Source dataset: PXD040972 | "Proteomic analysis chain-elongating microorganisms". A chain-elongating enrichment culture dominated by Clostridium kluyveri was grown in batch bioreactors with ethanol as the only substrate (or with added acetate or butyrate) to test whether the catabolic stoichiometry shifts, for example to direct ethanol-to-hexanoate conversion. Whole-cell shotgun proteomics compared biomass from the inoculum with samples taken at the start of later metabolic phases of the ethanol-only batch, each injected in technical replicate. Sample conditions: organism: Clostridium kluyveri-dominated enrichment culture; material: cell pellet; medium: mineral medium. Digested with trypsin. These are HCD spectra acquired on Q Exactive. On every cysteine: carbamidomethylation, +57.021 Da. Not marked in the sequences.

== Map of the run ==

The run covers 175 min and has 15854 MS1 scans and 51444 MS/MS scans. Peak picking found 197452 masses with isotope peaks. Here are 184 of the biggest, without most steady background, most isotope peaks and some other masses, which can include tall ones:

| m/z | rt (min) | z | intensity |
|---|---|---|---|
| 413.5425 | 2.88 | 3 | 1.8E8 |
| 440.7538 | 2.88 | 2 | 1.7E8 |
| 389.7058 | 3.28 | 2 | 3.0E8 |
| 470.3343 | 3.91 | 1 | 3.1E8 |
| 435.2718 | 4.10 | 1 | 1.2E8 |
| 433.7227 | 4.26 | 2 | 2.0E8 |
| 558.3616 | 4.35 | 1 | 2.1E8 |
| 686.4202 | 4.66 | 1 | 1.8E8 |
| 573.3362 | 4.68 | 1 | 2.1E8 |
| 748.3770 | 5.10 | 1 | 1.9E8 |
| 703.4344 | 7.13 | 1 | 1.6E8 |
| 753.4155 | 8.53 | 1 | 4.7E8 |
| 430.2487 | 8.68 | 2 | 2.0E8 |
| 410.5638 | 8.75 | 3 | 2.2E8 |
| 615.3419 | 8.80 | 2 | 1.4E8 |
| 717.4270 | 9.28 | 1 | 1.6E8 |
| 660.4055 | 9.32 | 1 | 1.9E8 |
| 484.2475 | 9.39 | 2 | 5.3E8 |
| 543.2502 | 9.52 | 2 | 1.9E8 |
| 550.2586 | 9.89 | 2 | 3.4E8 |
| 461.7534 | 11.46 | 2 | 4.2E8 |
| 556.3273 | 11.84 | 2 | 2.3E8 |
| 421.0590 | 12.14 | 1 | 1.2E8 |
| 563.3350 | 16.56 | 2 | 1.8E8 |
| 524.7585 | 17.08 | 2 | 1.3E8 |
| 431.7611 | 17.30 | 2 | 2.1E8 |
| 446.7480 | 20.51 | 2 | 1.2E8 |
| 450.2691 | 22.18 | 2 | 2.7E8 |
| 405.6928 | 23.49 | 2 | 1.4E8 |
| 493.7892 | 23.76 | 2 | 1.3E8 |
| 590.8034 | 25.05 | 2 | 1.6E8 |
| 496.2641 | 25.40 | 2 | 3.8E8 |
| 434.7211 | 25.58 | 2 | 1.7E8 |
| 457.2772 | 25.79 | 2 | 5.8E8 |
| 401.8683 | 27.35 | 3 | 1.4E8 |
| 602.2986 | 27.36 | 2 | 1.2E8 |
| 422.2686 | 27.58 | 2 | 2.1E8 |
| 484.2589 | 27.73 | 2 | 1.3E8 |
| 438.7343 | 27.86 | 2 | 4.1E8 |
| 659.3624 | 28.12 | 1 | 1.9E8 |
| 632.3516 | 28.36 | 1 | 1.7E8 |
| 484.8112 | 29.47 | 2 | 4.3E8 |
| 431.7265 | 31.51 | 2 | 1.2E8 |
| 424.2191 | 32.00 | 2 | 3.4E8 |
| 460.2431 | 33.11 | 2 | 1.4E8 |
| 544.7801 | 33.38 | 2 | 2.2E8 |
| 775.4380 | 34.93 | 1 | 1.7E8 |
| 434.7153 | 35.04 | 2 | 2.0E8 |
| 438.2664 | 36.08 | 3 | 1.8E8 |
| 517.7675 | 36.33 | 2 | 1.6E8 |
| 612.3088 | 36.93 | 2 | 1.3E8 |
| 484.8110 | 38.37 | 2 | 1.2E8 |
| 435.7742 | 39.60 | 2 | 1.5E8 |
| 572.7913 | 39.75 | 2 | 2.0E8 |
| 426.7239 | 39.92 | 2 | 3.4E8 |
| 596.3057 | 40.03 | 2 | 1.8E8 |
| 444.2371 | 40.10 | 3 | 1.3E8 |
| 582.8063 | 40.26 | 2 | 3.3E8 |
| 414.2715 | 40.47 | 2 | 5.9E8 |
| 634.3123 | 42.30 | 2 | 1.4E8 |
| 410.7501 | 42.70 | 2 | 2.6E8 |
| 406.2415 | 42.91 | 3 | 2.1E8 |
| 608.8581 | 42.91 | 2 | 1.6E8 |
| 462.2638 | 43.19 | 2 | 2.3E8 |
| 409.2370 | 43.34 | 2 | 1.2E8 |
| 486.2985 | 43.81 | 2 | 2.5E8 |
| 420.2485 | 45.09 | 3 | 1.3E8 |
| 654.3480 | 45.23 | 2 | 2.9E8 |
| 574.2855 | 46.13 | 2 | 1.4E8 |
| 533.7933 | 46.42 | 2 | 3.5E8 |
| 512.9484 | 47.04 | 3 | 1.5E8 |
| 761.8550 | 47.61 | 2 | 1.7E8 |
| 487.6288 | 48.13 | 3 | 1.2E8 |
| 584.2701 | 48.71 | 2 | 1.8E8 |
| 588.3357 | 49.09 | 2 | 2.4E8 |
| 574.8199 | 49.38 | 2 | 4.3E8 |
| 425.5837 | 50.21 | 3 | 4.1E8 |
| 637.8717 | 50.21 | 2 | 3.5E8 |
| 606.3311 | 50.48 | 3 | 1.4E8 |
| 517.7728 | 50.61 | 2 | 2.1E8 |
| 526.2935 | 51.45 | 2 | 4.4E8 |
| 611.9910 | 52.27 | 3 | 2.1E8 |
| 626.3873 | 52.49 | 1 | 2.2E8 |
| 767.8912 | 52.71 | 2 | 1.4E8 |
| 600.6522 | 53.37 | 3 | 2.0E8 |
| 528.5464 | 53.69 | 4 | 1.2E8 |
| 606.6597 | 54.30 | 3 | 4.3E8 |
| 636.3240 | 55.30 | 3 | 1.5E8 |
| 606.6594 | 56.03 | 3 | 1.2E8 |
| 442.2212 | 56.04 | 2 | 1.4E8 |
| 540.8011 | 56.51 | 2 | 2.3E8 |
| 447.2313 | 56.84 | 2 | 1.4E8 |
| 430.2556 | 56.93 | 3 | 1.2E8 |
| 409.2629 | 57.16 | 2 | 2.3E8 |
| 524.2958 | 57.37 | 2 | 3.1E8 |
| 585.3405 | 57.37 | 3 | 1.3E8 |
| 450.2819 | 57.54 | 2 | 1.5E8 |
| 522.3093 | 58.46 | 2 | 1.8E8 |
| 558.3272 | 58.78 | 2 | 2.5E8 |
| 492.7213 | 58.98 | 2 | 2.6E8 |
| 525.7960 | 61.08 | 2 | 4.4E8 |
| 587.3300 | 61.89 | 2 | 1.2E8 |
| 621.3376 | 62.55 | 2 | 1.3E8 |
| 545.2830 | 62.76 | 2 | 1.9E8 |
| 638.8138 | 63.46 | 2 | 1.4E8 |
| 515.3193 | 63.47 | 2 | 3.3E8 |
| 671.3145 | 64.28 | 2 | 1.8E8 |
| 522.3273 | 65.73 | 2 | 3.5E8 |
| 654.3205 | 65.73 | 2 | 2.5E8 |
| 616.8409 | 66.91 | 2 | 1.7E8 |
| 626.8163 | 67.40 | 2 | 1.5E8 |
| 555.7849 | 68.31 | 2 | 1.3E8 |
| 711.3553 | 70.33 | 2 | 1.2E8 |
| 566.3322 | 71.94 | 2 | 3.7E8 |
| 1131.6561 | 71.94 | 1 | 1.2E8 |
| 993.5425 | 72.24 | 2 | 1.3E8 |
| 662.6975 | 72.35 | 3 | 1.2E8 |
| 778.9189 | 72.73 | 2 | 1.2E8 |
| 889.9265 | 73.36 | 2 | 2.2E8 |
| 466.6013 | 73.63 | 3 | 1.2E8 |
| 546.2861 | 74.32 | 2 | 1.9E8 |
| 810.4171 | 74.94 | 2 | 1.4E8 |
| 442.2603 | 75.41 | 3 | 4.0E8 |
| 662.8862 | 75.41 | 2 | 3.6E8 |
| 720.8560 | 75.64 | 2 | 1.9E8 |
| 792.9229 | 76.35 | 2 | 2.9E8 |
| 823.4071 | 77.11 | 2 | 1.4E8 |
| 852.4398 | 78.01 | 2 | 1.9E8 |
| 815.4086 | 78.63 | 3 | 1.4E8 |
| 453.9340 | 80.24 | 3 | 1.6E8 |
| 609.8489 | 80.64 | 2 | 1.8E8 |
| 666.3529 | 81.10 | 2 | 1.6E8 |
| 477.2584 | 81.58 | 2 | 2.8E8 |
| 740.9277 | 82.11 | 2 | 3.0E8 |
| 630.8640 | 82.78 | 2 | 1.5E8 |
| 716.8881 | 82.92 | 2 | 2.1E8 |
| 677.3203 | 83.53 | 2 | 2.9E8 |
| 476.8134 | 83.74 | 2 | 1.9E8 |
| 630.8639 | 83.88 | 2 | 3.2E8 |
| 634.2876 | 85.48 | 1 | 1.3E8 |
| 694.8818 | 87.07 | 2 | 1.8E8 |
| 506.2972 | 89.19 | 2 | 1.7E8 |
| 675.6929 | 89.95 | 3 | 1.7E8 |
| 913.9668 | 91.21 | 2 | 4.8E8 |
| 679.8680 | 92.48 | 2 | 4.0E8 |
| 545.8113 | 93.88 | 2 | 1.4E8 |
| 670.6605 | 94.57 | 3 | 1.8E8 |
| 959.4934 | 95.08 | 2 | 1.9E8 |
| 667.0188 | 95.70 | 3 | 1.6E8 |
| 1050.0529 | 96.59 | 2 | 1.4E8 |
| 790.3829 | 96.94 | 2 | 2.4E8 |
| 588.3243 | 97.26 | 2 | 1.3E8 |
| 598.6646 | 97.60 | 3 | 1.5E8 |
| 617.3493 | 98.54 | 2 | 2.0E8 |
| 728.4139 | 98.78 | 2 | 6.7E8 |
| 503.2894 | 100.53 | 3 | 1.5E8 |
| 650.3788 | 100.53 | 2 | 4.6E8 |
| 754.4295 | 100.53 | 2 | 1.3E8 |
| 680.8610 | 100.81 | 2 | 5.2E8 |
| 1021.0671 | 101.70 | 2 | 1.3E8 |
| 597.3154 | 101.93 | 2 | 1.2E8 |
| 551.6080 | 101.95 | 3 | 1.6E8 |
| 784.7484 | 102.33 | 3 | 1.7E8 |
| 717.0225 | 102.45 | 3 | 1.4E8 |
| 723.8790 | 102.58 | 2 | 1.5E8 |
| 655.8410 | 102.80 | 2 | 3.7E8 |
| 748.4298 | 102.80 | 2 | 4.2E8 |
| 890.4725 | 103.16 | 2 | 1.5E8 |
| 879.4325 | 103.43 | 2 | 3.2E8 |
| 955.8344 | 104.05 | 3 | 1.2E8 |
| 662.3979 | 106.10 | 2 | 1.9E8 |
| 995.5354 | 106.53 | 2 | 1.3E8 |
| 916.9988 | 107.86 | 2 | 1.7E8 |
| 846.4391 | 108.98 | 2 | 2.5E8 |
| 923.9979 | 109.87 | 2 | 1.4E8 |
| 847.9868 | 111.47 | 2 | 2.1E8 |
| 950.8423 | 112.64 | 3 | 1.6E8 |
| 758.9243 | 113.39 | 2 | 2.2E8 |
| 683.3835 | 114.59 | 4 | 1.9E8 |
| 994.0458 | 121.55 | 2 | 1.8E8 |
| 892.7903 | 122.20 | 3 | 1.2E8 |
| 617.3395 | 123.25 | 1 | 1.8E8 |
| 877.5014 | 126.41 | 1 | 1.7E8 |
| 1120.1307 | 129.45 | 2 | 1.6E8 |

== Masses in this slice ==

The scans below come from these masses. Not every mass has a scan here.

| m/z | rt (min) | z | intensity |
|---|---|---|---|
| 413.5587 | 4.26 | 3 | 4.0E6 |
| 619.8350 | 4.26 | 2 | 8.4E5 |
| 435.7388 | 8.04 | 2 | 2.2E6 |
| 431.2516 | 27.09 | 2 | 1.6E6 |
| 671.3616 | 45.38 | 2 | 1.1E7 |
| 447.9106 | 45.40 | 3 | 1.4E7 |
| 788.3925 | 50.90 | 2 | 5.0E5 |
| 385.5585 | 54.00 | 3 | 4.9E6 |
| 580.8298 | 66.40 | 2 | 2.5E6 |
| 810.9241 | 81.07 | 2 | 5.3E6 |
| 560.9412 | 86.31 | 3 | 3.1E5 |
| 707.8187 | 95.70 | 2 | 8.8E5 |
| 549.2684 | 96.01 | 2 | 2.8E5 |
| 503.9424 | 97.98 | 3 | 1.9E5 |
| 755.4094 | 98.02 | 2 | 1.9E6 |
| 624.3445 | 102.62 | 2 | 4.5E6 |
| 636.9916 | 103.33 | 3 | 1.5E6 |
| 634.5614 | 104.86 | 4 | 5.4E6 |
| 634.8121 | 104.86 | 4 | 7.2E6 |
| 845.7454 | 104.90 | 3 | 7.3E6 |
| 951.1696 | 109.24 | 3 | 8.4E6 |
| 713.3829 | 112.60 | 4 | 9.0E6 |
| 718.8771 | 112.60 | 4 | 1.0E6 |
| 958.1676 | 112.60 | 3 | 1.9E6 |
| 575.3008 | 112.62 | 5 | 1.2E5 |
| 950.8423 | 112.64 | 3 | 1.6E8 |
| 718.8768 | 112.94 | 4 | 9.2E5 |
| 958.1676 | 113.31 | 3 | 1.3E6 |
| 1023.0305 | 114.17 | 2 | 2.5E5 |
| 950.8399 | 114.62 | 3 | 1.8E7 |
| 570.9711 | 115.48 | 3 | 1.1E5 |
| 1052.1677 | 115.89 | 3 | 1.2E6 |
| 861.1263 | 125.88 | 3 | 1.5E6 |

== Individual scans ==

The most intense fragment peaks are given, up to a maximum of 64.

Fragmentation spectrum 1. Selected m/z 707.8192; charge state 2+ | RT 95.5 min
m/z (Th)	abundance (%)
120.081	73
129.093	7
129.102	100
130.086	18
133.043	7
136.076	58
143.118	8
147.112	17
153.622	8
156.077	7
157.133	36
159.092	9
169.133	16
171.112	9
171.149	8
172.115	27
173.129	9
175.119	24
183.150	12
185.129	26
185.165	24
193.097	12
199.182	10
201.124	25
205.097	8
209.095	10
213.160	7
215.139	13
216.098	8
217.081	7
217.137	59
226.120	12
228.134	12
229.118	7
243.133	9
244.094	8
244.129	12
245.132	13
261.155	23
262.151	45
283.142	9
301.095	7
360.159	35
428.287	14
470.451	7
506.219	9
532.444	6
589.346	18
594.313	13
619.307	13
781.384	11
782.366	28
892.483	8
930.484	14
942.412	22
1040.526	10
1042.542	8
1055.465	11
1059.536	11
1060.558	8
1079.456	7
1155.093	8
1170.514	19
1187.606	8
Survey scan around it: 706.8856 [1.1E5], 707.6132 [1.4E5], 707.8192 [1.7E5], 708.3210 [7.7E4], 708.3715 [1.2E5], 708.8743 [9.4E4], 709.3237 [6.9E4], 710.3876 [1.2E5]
Shortlist:
1. MLDLCYLEDSR (firm)
Peak labels: 175.119 y1; 262.151 y2; 506.219 y4; 619.307 y5; 782.366 y6; 942.412 y7; 1055.465 y8; 1170.514 y9; 245.132 b2; 360.159 b3; 217.137 a2; 133.043 imm. C(cam); 136.076 imm. Y

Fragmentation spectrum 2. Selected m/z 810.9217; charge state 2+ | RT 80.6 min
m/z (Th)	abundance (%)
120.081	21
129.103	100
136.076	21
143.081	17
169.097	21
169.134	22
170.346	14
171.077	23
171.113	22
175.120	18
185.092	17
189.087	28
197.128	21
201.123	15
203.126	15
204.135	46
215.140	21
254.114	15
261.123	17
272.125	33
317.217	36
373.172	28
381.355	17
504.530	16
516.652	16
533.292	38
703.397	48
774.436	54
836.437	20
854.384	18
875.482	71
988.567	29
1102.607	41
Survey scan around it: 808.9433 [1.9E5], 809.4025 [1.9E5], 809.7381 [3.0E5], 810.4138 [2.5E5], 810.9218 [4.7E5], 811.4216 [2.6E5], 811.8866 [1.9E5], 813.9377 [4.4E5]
Shortlist:
1. STTTQNLTAGLSELGK (good)
Peak labels: 204.135 y2; 317.217 y3; 533.292 y5; 703.397 y7; 774.436 y8; 875.482 y9; 988.567 y10; 1102.607 y11; 189.087 b2; 129.103 y1-H2O; 171.077 b2-H2O; 272.125 b3-H2O; 373.172 b4-H2O; 171.113 int GL; 197.128 int LT-H2O; 201.123 int LS; 215.140 int LT

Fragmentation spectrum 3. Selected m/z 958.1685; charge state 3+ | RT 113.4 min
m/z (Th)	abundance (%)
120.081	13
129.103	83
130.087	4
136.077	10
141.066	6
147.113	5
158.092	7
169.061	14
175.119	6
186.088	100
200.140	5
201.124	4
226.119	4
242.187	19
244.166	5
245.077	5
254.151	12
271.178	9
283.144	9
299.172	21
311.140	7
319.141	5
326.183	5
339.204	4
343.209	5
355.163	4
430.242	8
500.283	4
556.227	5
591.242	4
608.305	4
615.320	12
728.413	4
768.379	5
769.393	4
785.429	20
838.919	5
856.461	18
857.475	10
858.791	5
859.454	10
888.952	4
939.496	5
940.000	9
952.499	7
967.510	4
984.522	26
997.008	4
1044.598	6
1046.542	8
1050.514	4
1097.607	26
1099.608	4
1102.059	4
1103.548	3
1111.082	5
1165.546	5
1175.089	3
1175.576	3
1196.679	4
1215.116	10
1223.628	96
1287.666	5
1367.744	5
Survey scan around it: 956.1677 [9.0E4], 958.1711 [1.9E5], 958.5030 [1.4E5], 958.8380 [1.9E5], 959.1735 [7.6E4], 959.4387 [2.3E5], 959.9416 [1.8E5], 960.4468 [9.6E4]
Shortlist:
1. ANVKPEQIDEVIFGNVIQAGLGQSPAR with a sodium ion in place of a proton (+21.982 Da) (unlocalised) (good)
Peak labels: 175.119 y1; 343.209 y3; 430.242 y4; 615.320 y6; 728.413 y7; 785.429 y8; 856.461 y9; 984.522 y10; 1097.607 y11; 1196.679 y12; 1367.744 y14; 939.496 y18^2; 997.008 y19^2; 186.088 b2; 838.919 b15^2; 326.183 y3-NH3; 169.061 b2-NH3; 158.092 a2; 952.499 prec-NH3^3; 299.172 int LGQ; 319.141 int FGN; 355.163 int PEQ; 120.081 imm. F; 940.000 y18^2 iso1

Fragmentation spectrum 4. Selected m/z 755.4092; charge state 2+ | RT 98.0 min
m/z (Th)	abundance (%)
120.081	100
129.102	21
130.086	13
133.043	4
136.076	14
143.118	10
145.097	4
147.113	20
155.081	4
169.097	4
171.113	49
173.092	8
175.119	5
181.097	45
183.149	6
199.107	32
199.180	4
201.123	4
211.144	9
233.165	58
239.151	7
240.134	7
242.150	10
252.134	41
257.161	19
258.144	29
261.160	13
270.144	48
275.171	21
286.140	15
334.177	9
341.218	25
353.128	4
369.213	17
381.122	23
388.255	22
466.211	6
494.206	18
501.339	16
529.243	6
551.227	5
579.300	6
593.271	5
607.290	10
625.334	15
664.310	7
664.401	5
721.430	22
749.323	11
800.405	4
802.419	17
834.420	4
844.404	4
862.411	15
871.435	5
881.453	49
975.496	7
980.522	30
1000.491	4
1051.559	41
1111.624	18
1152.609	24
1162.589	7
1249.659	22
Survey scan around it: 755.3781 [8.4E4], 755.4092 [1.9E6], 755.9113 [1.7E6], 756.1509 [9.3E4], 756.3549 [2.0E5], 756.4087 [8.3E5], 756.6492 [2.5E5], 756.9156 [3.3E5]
Shortlist:
1. FLPTAVCGYLIQK (firm)
Peak labels: 147.113 y1; 275.171 y2; 388.255 y3; 501.339 y4; 664.401 y5; 721.430 y6; 881.453 y7; 980.522 y8; 1051.559 y9; 1152.609 y10; 1249.659 y11; 625.334 y11^2; 261.160 b2; 129.102 y1-H2O; 130.086 y1-NH3; 257.161 y2-H2O; 258.144 y2-NH3; 233.165 a2; 143.118 int AV-CO; 145.097 int TA-CO; 155.081 int TA-H2O; 171.113 int AV; 173.092 int TA; 181.097 int PT-H2O; 183.149 int LP-CO; 199.107 int PT; 211.144 int LP; 242.150 int IQ; 252.134 int PTA-H2O; 270.144 int PTA; 334.177 int GYL; 369.213 int PTAV; 381.122 int CGY; 494.206 int CGYL; 529.243 int PTAVC; 120.081 imm. F; 133.043 imm. C(cam); 136.076 imm. Y

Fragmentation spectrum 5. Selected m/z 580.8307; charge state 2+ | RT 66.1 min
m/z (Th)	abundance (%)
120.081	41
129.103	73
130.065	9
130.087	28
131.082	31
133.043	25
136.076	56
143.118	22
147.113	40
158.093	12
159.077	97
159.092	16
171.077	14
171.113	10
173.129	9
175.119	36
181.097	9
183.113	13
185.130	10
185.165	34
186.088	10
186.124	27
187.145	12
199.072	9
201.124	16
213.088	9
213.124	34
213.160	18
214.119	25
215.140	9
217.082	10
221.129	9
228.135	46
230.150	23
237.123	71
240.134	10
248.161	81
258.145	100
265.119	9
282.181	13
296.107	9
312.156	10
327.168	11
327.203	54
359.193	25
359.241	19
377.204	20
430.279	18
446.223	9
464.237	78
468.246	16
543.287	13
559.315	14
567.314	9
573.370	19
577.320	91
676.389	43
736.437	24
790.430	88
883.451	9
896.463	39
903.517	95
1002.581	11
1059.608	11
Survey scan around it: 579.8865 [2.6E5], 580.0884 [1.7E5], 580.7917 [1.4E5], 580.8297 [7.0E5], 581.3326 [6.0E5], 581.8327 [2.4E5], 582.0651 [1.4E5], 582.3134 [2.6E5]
Shortlist:
1. TGVLNVLSETK (firm)
Peak labels: 147.113 y1; 248.161 y2; 377.204 y3; 464.237 y4; 577.320 y5; 676.389 y6; 790.430 y7; 903.517 y8; 1002.581 y9; 1059.608 y10; 159.077 b2; 258.145 b3; 129.103 y1-H2O; 130.087 y1-NH3; 359.193 y3-H2O; 446.223 y4-H2O; 559.315 y5-H2O; 240.134 b3-H2O; 468.246 b5-NH3; 567.314 b6-NH3; 131.082 a2; 230.150 a3; 173.129 int LS-CO; 183.113 int LS-H2O; 185.165 int VL-CO; 186.124 int NV-CO; 199.072 int SE-H2O; 201.124 int LS; 213.160 int VL; 214.119 int NV; 217.082 int SE; 228.135 int LN; 327.203 int VLN

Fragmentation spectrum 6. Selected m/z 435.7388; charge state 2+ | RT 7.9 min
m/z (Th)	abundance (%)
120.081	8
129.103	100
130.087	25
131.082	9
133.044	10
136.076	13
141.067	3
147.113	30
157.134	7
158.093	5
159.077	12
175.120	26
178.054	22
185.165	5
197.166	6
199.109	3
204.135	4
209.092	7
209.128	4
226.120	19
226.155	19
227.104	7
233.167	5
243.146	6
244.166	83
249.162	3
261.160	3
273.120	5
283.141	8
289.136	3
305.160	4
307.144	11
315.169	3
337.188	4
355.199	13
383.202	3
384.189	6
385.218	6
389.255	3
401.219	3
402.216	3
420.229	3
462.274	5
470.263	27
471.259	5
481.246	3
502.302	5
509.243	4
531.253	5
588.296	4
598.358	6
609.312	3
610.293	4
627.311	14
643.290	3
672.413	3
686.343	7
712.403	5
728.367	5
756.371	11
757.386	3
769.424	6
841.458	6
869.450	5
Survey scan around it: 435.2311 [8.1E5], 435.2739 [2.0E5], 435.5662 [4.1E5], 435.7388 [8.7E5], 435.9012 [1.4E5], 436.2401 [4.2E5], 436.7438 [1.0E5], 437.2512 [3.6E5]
Shortlist:
1. TGNKPEPK (firm)
Peak labels: 147.113 y1; 244.166 y2; 470.263 y4; 598.358 y5; 712.403 y6; 769.424 y7; 385.218 y7^2; 159.077 b2; 273.120 b3; 401.219 b4; 627.311 b6; 129.103 y1-H2O; 130.087 y1-NH3; 226.155 y2-H2O; 355.199 y3-H2O; 141.067 b2-H2O; 383.202 b4-H2O; 384.189 b4-NH3; 481.246 b5-NH3; 131.082 a2

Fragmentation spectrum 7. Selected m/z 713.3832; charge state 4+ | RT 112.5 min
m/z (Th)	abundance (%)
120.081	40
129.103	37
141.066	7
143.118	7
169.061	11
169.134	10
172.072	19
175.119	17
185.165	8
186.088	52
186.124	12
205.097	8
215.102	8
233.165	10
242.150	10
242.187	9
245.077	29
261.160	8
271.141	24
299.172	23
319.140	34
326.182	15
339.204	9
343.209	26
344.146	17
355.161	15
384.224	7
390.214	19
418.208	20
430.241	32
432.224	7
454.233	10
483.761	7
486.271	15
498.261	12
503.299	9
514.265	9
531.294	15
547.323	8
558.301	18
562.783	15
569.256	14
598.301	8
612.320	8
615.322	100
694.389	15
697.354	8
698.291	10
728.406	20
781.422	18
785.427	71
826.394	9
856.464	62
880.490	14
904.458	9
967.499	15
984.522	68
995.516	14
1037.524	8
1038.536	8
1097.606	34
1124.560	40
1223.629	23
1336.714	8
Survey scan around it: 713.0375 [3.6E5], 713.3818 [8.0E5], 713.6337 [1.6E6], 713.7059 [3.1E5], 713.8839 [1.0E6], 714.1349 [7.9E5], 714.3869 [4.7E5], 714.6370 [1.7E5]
Relative to scan 3, the neutral mass is about 21.98 Da lighter. Shared peaks include that scan's y3, y4, y6, y7, y8, y9, y10 and y11.
Shortlist:
1. ANVKPEQIDEVIFGNVIQAGLGQSPAR (firm)
Peak labels: 175.119 y1; 343.209 y3; 430.241 y4; 558.301 y5; 615.322 y6; 728.406 y7; 785.427 y8; 856.464 y9; 984.522 y10; 1097.606 y11; 186.088 b2; 880.490 b8; 995.516 b9; 498.261 b9^2; 1124.560 b10; 562.783 b10^2; 1223.629 b11; 612.320 b11^2; 1336.714 b12; 326.182 y3-NH3; 271.141 y5-NH3^2; 598.301 y6-NH3; 967.499 y10-NH3; 483.761 y10-H2O^2; 169.061 b2-NH3; 172.072 int GN; 205.097 int FG; 233.165 int IF-CO; 242.150 int QI; 245.077 int DE; 261.160 int IF; 299.172 int LGQ; 319.140 int FGN; 344.146 int DEV; 355.161 int PEQ; 384.224 int GNVI; 418.208 int FGNV; 432.224 int IFGN; 120.081 imm. F

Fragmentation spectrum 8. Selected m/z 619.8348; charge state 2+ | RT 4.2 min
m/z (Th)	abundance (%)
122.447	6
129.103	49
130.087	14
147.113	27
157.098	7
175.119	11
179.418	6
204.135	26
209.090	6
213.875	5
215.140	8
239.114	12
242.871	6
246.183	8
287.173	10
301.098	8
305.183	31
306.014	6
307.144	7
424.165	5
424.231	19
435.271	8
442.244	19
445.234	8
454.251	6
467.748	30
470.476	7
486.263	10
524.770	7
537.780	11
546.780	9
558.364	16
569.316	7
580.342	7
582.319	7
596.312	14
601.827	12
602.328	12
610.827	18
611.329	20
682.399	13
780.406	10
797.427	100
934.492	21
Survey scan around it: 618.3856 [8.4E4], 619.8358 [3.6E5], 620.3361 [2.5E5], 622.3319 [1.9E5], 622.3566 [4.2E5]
Shortlist:
1. RVQANLDHTGK (firm)
Peak labels: 147.113 y1; 204.135 y2; 305.183 y3; 442.244 y4; 569.316 b5; 682.399 b6; 797.427 b7; 934.492 b8; 467.748 b8^2; 546.780 b10^2; 129.103 y1-H2O; 130.087 y1-NH3; 287.173 y3-H2O; 424.231 y4-H2O; 780.406 b7-NH3; 537.780 b10-H2O^2; 610.827 prec-H2O^2; 611.329 prec-NH3^2; 239.114 int HT

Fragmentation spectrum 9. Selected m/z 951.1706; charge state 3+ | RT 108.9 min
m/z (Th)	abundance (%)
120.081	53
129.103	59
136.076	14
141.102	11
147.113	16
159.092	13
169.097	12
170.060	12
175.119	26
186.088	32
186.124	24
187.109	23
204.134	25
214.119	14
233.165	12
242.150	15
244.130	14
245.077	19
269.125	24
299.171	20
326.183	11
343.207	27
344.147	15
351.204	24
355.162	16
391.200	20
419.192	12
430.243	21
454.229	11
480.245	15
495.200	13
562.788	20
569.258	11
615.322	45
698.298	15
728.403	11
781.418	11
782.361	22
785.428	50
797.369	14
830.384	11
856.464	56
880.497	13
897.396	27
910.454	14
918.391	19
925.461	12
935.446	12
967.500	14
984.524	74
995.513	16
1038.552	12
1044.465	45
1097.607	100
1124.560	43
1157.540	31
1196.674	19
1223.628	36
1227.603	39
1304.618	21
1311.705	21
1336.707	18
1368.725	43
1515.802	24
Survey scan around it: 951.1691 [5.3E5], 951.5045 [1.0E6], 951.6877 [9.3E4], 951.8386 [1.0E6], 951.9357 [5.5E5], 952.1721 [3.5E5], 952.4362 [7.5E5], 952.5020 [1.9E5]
Against scan 7, the neutral mass is about 0.99 Da heavier. The peaks in common include scan 7's y3, y4, y6, y7, y8, y9, y10 and y11.
Shortlist:
1. ANVKPEQIDEVIFGN(+0.98)VIQAGLGQSPAR (firm)
Peak labels: 175.119 y1; 343.207 y3; 430.243 y4; 615.322 y6; 728.403 y7; 785.428 y8; 856.464 y9; 984.524 y10; 1097.607 y11; 1196.674 y12; 1311.705 y13; 1368.725 y14; 1515.802 y15; 186.088 b2; 880.497 b8; 995.513 b9; 1124.560 b10; 562.788 b10^2; 1223.628 b11; 1336.707 b12; 326.183 y3-NH3; 967.500 y10-NH3; 141.102 int PA-CO; 169.097 int PA; 186.124 int NV-CO; 214.119 int NV; 242.150 int QI; 245.077 int DE; 299.171 int LGQ; 344.147 int DEV; 355.162 int PEQ; 419.192 int FGN(+0.98)V; 120.081 imm. F

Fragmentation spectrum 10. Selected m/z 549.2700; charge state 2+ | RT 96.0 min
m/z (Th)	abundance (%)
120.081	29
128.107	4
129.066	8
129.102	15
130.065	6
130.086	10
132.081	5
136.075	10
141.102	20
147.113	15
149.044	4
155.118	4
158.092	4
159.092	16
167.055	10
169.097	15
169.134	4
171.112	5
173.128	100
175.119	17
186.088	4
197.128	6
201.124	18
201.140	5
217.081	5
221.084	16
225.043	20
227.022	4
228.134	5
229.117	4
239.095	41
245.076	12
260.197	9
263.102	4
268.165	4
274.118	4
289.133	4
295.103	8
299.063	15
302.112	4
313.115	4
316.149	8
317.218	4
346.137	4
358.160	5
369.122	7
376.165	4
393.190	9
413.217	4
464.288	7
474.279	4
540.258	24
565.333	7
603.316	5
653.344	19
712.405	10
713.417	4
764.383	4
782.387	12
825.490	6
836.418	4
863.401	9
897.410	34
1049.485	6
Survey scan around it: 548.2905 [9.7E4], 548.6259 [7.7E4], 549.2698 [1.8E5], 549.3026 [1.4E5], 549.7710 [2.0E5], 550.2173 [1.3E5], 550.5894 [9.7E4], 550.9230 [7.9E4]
Shortlist:
1. SLDELFSMR (firm)
Peak labels: 175.119 y1; 393.190 y3; 540.258 y4; 653.344 y5; 782.387 y6; 897.410 y7; 201.124 b2; 316.149 b3; 158.092 y1-NH3; 289.133 y2-NH3; 376.165 y3-NH3; 764.383 y6-H2O; 173.128 a2; 217.081 int DE-CO; 229.117 int LD; 245.076 int DE; 358.160 int LDE; 120.081 imm. F

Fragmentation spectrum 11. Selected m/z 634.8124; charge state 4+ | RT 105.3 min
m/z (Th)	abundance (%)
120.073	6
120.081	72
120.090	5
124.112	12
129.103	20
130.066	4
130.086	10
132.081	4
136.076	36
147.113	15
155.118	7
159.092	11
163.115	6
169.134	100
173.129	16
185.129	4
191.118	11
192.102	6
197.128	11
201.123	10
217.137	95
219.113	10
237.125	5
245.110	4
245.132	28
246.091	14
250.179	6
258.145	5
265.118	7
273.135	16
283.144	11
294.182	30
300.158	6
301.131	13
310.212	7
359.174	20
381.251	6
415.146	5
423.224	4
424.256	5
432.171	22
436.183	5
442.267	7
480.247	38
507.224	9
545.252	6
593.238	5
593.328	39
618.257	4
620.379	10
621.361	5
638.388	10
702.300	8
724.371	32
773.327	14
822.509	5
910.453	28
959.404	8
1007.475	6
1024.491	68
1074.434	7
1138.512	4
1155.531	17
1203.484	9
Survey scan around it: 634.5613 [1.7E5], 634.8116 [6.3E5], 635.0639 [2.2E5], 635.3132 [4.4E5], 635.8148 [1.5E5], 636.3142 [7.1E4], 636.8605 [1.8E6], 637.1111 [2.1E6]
Shortlist:
1. EKLAPVLAFYTVEDWHEACEK via the M+1 peak (firm)
Peak labels: 147.113 y1; 436.183 y3; 507.224 y4; 773.327 y6; 959.404 y7; 1074.434 y8; 1203.484 y9; 702.300 y11^2; 258.145 b2; 442.267 b4; 638.388 b6; 822.509 b8; 129.103 y1-H2O; 130.086 y1-NH3; 245.110 y4-H2O^2; 618.257 y5-H2O; 593.238 y9-H2O^2; 424.256 b4-H2O; 620.379 b6-H2O; 621.361 b6-NH3; 310.212 int PVL; 381.251 int LAPV; 120.081 imm. F; 136.076 imm. Y; 159.092 imm. W

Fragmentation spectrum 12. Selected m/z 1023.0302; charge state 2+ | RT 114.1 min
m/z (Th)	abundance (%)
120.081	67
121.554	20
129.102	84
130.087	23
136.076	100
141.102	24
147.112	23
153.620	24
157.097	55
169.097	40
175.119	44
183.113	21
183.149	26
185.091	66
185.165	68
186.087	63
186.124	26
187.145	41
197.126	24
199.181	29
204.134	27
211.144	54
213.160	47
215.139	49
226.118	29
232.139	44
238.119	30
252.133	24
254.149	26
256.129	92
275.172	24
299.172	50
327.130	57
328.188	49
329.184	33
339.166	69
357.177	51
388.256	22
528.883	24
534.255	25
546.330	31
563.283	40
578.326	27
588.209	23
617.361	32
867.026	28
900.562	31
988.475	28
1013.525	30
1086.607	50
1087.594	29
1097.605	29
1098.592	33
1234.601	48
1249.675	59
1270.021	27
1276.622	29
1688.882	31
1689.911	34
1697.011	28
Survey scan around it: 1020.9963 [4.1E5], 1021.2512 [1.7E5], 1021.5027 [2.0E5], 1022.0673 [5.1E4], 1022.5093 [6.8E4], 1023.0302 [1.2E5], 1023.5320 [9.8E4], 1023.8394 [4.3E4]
Shortlist:
1. SPATPDNLYADALVASALAGK (firm)
Peak labels: 147.112 y1; 204.134 y2; 275.172 y3; 388.256 y4; 546.330 y6; 617.361 y7; 900.562 y10; 1086.607 y12; 1249.675 y13; 1688.882 y17; 185.091 b2; 256.129 b3; 357.177 b4; 129.102 y1-H2O; 130.087 y1-NH3; 186.124 y2-H2O; 238.119 b3-H2O; 339.166 b4-H2O; 157.097 a2; 329.184 a4; 327.130 int PDN; 136.076 imm. Y

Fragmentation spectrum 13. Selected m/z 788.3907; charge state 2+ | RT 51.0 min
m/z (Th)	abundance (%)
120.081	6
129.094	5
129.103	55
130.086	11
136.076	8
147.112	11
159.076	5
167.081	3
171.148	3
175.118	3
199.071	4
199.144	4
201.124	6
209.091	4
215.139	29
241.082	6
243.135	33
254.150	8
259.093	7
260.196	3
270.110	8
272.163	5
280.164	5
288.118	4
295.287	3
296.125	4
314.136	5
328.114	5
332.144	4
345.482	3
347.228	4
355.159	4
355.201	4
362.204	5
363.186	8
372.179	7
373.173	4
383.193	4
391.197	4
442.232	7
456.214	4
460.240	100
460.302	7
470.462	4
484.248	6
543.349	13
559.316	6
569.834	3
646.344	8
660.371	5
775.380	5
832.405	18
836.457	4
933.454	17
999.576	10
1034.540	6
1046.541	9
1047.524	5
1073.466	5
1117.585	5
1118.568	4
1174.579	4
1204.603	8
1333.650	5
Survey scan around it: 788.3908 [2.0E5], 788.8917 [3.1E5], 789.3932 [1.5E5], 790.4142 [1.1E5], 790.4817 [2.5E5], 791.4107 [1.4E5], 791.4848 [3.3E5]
Shortlist:
1. IEESALTGESVPSEK (firm)
Peak labels: 147.112 y1; 363.186 y3; 460.240 y4; 559.316 y5; 646.344 y6; 775.380 y7; 832.405 y8; 933.454 y9; 1046.541 y10; 1117.585 y11; 1204.603 y12; 1333.650 y13; 243.135 b2; 372.179 b3; 129.103 y1-H2O; 130.086 y1-NH3; 442.232 y4-H2O; 215.139 a2; 159.076 int SA; 241.082 int EE-H2O; 254.150 int SAL-H2O; 259.093 int EE; 270.110 int ESA-H2O; 272.163 int SAL; 288.118 int ESA; 296.125 int PSE-H2O; 314.136 int PSE; 373.173 int GESV

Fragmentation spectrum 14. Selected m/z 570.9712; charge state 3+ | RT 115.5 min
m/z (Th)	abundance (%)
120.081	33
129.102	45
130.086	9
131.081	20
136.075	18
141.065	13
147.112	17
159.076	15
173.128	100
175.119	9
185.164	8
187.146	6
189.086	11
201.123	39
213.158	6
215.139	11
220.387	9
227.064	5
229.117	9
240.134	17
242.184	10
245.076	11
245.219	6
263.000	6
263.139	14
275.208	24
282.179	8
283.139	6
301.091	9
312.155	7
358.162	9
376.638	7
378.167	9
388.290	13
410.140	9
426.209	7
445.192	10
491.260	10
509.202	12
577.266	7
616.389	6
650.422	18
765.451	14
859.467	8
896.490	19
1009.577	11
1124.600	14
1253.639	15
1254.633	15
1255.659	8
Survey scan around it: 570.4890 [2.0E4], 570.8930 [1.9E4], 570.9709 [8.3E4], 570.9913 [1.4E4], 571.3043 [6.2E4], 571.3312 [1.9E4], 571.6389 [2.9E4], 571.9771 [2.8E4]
Shortlist:
1. GTVSIEDIMDYVIKK (firm)
Peak labels: 147.112 y1; 275.208 y2; 388.290 y3; 650.422 y5; 765.451 y6; 896.490 y7; 1009.577 y8; 1124.600 y9; 1253.639 y10; 159.076 b2; 129.102 y1-H2O; 130.086 y1-NH3; 141.065 b2-H2O; 240.134 b3-H2O; 131.081 a2; 358.162 int IED; 378.167 int DYV; 410.140 int MDY; 445.192 int SIED; 509.202 int MDYV; 136.075 imm. Y; 1254.633 y10 iso1

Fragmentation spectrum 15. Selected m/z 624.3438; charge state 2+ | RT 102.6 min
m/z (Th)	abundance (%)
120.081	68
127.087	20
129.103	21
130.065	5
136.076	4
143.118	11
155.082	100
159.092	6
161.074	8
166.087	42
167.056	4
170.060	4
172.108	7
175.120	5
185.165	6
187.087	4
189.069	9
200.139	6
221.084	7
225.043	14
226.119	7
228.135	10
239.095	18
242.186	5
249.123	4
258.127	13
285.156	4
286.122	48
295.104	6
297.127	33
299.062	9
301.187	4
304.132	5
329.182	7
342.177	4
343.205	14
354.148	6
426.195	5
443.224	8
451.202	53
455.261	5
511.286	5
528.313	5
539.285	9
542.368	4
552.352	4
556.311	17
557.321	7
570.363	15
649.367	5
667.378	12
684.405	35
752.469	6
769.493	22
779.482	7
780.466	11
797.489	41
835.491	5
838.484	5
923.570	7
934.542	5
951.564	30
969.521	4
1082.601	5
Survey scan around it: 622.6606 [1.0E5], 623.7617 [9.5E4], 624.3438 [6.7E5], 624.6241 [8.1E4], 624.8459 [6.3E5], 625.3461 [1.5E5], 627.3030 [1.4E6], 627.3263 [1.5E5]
Shortlist:
1. KLTGGLNIPGMF (firm)
Peak labels: 166.087 y1; 297.127 y2; 354.148 y3; 451.202 y4; 242.186 b2; 570.363 b6; 684.405 b7; 797.489 b8; 951.564 b10; 1082.601 b11; 552.352 b6-H2O; 667.378 b7-NH3; 779.482 b8-H2O; 780.466 b8-NH3; 934.542 b10-NH3; 542.368 a6; 769.493 a8; 923.570 a10; 127.087 int PG-CO; 155.082 int PG; 161.074 int GM-CO; 189.069 int GM; 200.139 int LN-CO; 228.135 int LN; 285.156 int GLN; 286.122 int PGM; 329.182 int LTGG; 342.177 int GGLN; 120.081 imm. F

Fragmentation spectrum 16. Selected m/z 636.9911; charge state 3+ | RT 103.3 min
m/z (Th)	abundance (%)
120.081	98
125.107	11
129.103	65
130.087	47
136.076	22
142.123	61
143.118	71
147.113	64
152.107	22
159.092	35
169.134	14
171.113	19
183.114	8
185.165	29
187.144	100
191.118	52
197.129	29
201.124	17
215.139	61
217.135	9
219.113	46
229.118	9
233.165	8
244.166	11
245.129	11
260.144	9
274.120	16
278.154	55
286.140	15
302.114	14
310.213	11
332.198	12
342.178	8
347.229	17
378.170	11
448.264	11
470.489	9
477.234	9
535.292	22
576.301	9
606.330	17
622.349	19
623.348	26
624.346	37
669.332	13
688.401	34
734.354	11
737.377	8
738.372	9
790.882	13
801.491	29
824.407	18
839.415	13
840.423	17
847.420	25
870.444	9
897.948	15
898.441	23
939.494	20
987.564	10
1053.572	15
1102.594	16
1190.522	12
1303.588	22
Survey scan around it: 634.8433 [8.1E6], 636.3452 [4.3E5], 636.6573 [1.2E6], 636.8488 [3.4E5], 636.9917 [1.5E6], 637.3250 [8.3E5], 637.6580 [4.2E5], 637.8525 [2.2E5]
Shortlist:
1. LTLNEN(+0.98)RIESMASGLMK via the M+1 peak (good)
2. LTLN(+0.98)ENRIESMASGLMK via the M+1 peak (speculative)
Peak labels (top candidate): 147.113 y1; 278.154 y2; 448.264 y4; 535.292 y5; 606.330 y6; 737.377 y7; 824.407 y8; 477.234 y9^2; 669.332 y12^2; 790.882 y14^2; 847.420 y15^2; 897.948 y16^2; 215.139 b2; 129.103 y1-H2O; 130.087 y1-NH3; 260.144 y2-H2O; 197.129 b2-H2O; 310.213 b3-H2O; 187.144 a2

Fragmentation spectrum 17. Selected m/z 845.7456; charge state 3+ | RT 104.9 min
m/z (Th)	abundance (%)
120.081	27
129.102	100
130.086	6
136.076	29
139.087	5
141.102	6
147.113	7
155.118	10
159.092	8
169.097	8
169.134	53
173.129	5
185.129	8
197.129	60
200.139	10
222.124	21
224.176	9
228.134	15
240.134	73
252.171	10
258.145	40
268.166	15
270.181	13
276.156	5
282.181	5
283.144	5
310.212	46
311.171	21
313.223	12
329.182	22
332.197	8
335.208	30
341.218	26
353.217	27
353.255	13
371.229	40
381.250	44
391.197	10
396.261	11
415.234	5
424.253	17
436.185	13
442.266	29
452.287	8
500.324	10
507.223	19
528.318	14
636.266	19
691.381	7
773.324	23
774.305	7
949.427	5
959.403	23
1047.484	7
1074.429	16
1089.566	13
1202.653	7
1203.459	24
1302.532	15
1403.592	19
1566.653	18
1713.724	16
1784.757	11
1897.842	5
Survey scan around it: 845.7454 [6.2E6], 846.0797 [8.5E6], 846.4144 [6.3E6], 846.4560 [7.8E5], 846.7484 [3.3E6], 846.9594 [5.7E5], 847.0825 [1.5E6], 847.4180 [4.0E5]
Shortlist:
1. EKLAPVLAFYTVEDWHEACEK (firm)
Peak labels: 147.113 y1; 276.156 y2; 436.185 y3; 507.223 y4; 636.266 y5; 773.324 y6; 959.403 y7; 1074.429 y8; 1302.532 y10; 1403.592 y11; 1566.653 y12; 1713.724 y13; 1784.757 y14; 1897.842 y15; 949.427 y15^2; 1047.484 y17^2; 258.145 b2; 371.229 b3; 442.266 b4; 129.102 y1-H2O; 130.086 y1-NH3; 240.134 b2-H2O; 353.217 b3-H2O; 424.253 b4-H2O; 141.102 int AP-CO; 169.097 int AP; 169.134 int PV-CO; 185.129 int LA; 197.129 int PV; 268.166 int APV; 282.181 int LAP; 310.212 int PVL; 313.223 int KLA; 332.197 int LAF; 381.250 int LAPV; 528.318 int PVLAF; 691.381 int PVLAFY; 120.081 imm. F; 136.076 imm. Y; 159.092 imm. W

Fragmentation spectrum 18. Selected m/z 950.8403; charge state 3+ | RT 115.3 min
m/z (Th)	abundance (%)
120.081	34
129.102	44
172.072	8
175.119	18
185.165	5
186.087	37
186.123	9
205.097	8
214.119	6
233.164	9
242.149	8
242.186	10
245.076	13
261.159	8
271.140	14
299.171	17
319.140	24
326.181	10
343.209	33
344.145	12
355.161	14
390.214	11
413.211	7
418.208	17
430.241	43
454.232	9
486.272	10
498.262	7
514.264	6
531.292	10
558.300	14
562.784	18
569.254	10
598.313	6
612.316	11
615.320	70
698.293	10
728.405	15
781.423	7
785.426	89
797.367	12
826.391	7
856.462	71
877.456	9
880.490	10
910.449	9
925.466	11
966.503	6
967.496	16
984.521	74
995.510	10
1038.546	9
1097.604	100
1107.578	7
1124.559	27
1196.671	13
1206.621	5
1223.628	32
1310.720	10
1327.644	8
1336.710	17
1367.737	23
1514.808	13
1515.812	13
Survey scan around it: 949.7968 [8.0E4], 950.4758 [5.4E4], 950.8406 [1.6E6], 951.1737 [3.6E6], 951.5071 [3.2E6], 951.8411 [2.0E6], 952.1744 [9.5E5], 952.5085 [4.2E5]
Same neutral mass as scan 7, in a different charge state, but 3 min later. The peaks in common include scan 7's y4, y5, y6, y7, y8, y9, y10 and y11.
Shortlist:
1. ANVKPEQIDEVIFGNVIQAGLGQSPAR (firm)
Peak labels: 175.119 y1; 343.209 y3; 430.241 y4; 558.300 y5; 615.320 y6; 728.405 y7; 785.426 y8; 856.462 y9; 984.521 y10; 1097.604 y11; 1196.671 y12; 1310.720 y13; 1367.737 y14; 1514.808 y15; 186.087 b2; 880.490 b8; 995.510 b9; 498.262 b9^2; 1124.559 b10; 562.784 b10^2; 1223.628 b11; 612.316 b11^2; 1336.710 b12; 877.456 b16^2; 326.181 y3-NH3; 413.211 y4-NH3; 271.140 y5-NH3^2; 966.503 y10-H2O; 967.496 y10-NH3; 172.072 int GN; 186.123 int NV-CO; 205.097 int FG; 214.119 int NV; 233.164 int IF-CO; 242.149 int QI; 245.076 int DE; 261.159 int IF; 299.171 int LGQ; 319.140 int FGN; 344.145 int DEV; 355.161 int PEQ; 418.208 int FGNV; 120.081 imm. F; 1515.812 y15 iso1

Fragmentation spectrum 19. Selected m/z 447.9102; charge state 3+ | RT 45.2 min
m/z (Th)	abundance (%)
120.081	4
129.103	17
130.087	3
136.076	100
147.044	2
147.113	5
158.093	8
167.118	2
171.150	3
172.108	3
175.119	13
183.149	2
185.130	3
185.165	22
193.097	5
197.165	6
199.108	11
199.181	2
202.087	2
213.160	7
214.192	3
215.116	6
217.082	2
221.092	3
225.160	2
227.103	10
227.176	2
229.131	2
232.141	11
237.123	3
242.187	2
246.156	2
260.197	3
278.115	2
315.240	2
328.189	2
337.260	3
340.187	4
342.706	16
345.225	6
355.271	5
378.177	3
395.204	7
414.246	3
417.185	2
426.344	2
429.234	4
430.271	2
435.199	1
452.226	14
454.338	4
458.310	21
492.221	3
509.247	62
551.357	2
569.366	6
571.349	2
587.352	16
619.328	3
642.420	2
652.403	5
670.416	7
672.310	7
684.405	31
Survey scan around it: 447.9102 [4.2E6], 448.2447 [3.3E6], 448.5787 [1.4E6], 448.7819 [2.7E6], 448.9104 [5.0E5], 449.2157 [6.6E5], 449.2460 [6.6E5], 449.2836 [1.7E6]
Shortlist:
1. KIIVDTYGGYGR (firm)
Peak labels: 175.119 y1; 232.141 y2; 395.204 y3; 452.226 y4; 509.247 y5; 672.310 y6; 242.187 b2; 355.271 b3; 454.338 b4; 569.366 b5; 670.416 b6; 158.093 y1-NH3; 215.116 y2-NH3; 378.177 y3-NH3; 435.199 y4-NH3; 492.221 y5-NH3; 225.160 b2-NH3; 337.260 b3-H2O; 551.357 b5-H2O; 652.403 b6-H2O; 214.192 a2; 426.344 a4; 642.420 a6; 185.165 int IV-CO; 193.097 int YG-CO; 199.181 int II-CO; 213.160 int IV; 217.082 int DT; 221.092 int YG; 227.176 int II; 278.115 int YGG; 328.189 int IVD; 429.234 int IVDT; 136.076 imm. Y

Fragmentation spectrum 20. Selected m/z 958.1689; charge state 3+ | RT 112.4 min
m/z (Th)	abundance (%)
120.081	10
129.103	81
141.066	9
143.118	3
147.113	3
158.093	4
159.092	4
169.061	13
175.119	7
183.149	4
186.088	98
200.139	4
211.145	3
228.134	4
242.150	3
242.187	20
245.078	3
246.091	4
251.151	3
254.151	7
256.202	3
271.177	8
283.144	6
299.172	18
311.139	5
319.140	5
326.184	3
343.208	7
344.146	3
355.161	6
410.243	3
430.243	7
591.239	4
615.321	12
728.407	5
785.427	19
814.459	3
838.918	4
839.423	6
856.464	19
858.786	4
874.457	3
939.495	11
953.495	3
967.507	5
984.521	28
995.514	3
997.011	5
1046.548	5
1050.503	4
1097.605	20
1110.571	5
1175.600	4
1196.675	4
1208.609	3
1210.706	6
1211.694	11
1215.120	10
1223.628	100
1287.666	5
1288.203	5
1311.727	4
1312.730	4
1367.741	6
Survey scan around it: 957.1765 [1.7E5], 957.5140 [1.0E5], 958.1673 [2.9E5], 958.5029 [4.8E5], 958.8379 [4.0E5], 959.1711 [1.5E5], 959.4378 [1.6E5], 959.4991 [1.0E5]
The same precursor as scan 3. Recurring here: scan 3's y8, y9, y10, y11, y12, y14, y18^2 and y19^2.
Shortlist:
1. ANVKPEQIDEVIFGNVIQAGLGQSPAR with a sodium ion in place of a proton (+21.982 Da); the site is not settled (good)
Peak labels: 175.119 y1; 343.208 y3; 430.243 y4; 615.321 y6; 728.407 y7; 785.427 y8; 856.464 y9; 984.521 y10; 1097.605 y11; 1196.675 y12; 1367.741 y14; 939.495 y18^2; 997.011 y19^2; 186.088 b2; 995.514 b9; 838.918 b15^2; 326.184 y3-NH3; 169.061 b2-NH3; 158.093 a2; 228.134 int GLG; 242.150 int QI; 299.172 int LGQ; 319.140 int FGN; 355.161 int PEQ; 120.081 imm. F; 839.423 b15^2 iso1

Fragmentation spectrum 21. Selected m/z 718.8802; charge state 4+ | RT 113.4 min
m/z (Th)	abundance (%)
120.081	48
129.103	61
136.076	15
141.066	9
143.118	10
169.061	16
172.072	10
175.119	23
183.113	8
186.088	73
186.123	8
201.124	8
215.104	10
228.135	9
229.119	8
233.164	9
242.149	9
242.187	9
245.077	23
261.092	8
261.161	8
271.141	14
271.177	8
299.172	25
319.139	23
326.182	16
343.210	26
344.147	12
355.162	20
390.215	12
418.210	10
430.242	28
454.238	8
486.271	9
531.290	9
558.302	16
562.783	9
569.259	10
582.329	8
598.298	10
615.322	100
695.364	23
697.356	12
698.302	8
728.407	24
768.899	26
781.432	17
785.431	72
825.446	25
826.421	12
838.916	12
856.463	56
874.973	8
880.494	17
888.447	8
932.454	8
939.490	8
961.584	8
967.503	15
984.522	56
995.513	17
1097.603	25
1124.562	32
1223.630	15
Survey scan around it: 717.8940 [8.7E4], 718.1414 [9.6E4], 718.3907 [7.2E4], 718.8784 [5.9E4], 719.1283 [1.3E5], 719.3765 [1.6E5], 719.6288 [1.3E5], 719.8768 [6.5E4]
The same neutral mass and time as scan 3, whose y4, y6, y7, y8, y9, y10, y11 and y18^2 recur. So this is probably the same peptide, though this scan can't settle it alone.
Shortlist: not identified

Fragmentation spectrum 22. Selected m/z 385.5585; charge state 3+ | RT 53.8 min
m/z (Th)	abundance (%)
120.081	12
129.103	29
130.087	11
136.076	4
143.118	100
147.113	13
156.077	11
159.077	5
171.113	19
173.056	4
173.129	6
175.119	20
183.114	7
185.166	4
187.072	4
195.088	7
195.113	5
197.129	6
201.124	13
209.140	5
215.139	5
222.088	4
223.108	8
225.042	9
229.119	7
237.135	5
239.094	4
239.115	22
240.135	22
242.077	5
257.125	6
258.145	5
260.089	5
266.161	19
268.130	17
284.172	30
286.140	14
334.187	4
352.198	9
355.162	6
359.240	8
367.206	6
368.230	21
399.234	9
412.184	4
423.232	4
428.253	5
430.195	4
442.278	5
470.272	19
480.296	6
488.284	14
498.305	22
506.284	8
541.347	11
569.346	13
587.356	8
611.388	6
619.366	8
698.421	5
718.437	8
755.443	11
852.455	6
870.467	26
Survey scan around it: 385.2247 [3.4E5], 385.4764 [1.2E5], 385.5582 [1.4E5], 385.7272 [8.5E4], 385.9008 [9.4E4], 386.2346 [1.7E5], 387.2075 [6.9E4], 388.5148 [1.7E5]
Shortlist:
1. IGIDGSILTHK via the M+1 peak (firm)
Peak labels: 147.113 y1; 284.172 y2; 498.305 y4; 611.388 y5; 698.421 y6; 755.443 y7; 870.467 y8; 171.113 b2; 129.103 y1-H2O; 130.087 y1-NH3; 266.161 y2-H2O; 367.206 y3-H2O; 480.296 y4-H2O; 852.455 y8-H2O; 143.118 a2; 240.135 int GSI-H2O; 242.077 int DGS-H2O; 258.145 int GSI; 260.089 int DGS; 286.140 int GID; 334.187 int LTH-H2O; 352.198 int LTH

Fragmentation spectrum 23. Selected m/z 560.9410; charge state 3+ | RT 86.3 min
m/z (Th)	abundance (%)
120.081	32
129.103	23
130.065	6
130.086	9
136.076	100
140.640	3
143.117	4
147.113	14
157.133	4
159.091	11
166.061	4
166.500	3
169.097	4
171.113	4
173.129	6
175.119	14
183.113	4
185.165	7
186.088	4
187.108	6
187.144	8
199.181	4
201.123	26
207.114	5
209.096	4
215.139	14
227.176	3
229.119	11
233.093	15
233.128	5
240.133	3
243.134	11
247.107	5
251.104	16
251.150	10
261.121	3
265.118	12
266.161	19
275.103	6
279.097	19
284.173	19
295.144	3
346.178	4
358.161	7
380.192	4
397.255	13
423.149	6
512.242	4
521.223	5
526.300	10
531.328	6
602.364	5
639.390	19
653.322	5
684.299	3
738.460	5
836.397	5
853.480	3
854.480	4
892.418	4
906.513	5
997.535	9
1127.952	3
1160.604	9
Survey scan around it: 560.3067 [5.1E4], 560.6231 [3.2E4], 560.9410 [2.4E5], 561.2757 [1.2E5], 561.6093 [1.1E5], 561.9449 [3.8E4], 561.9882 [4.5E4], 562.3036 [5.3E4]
Shortlist:
1. YDLEYGSDVLQ(+0.98)IHK (firm)
Peak labels: 147.113 y1; 284.173 y2; 397.255 y3; 526.300 y4; 639.390 y5; 738.460 y6; 853.480 y7; 997.535 y9; 1160.604 y10; 279.097 b2; 521.223 b4; 684.299 b5; 129.103 y1-H2O; 130.086 y1-NH3; 266.161 y2-H2O; 251.104 a2; 201.123 int DL-CO; 215.139 int LE-CO; 229.119 int DL; 243.134 int LE; 251.150 int IH; 358.161 int DLE; 380.192 int Q(+0.98)IH; 423.149 int YGSD; 136.076 imm. Y

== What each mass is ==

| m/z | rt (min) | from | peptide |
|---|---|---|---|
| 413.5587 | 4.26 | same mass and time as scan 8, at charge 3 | RVQANLDHTGK |
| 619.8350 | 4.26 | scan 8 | RVQANLDHTGK |
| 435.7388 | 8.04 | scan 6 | TGNKPEPK |
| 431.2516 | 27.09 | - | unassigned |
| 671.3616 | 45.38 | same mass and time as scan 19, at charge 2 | KIIVDTYGGYGR |
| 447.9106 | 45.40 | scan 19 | KIIVDTYGGYGR |
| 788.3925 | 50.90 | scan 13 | IEESALTGESVPSEK |
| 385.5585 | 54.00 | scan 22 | IGIDGSILTHK via the M+1 peak |
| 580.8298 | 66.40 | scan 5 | TGVLNVLSETK |
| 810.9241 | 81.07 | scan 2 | STTTQNLTAGLSELGK |
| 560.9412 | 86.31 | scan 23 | YDLEYGSDVLQ(+0.98)IHK |
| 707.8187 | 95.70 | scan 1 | MLDLCYLEDSR |
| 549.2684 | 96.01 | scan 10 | SLDELFSMR |
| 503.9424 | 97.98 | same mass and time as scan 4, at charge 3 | FLPTAVCGYLIQK |
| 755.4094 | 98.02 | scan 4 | FLPTAVCGYLIQK |
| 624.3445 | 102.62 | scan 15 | KLTGGLNIPGMF |
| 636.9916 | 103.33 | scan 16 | LTLNEN(+0.98)RIESMASGLMK via the M+1 peak |
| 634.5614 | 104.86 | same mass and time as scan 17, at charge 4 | EKLAPVLAFYTVEDWHEACEK |
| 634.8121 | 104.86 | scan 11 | EKLAPVLAFYTVEDWHEACEK via the M+1 peak |
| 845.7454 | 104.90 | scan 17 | EKLAPVLAFYTVEDWHEACEK |
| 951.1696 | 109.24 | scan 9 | ANVKPEQIDEVIFGN(+0.98)VIQAGLGQSPAR |
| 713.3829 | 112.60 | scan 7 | ANVKPEQIDEVIFGNVIQAGLGQSPAR |
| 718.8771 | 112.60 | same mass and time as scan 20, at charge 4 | ANVKPEQIDEVIFGNVIQAGLGQSPAR and a sodium ion in place of a proton (+21.982 Da), position not fixed by the fragments |
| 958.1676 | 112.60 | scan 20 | ANVKPEQIDEVIFGNVIQAGLGQSPAR with a sodium ion in place of a proton (+21.982 Da) (unlocalised) |
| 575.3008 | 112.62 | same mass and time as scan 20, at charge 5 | ANVKPEQIDEVIFGNVIQAGLGQSPAR with a sodium ion in place of a proton (+21.982 Da) (unlocalised) |
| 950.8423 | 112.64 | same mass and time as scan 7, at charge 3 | ANVKPEQIDEVIFGNVIQAGLGQSPAR |
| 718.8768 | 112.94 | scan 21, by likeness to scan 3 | ANVKPEQIDEVIFGNVIQAGLGQSPAR and a sodium ion in place of a proton (+21.982 Da), position not fixed by the fragments |
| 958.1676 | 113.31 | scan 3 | ANVKPEQIDEVIFGNVIQAGLGQSPAR + a sodium ion in place of a proton (+21.982 Da) (site open) |
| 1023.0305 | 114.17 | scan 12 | SPATPDNLYADALVASALAGK |
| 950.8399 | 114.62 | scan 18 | ANVKPEQIDEVIFGNVIQAGLGQSPAR |
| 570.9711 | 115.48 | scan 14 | GTVSIEDIMDYVIKK |
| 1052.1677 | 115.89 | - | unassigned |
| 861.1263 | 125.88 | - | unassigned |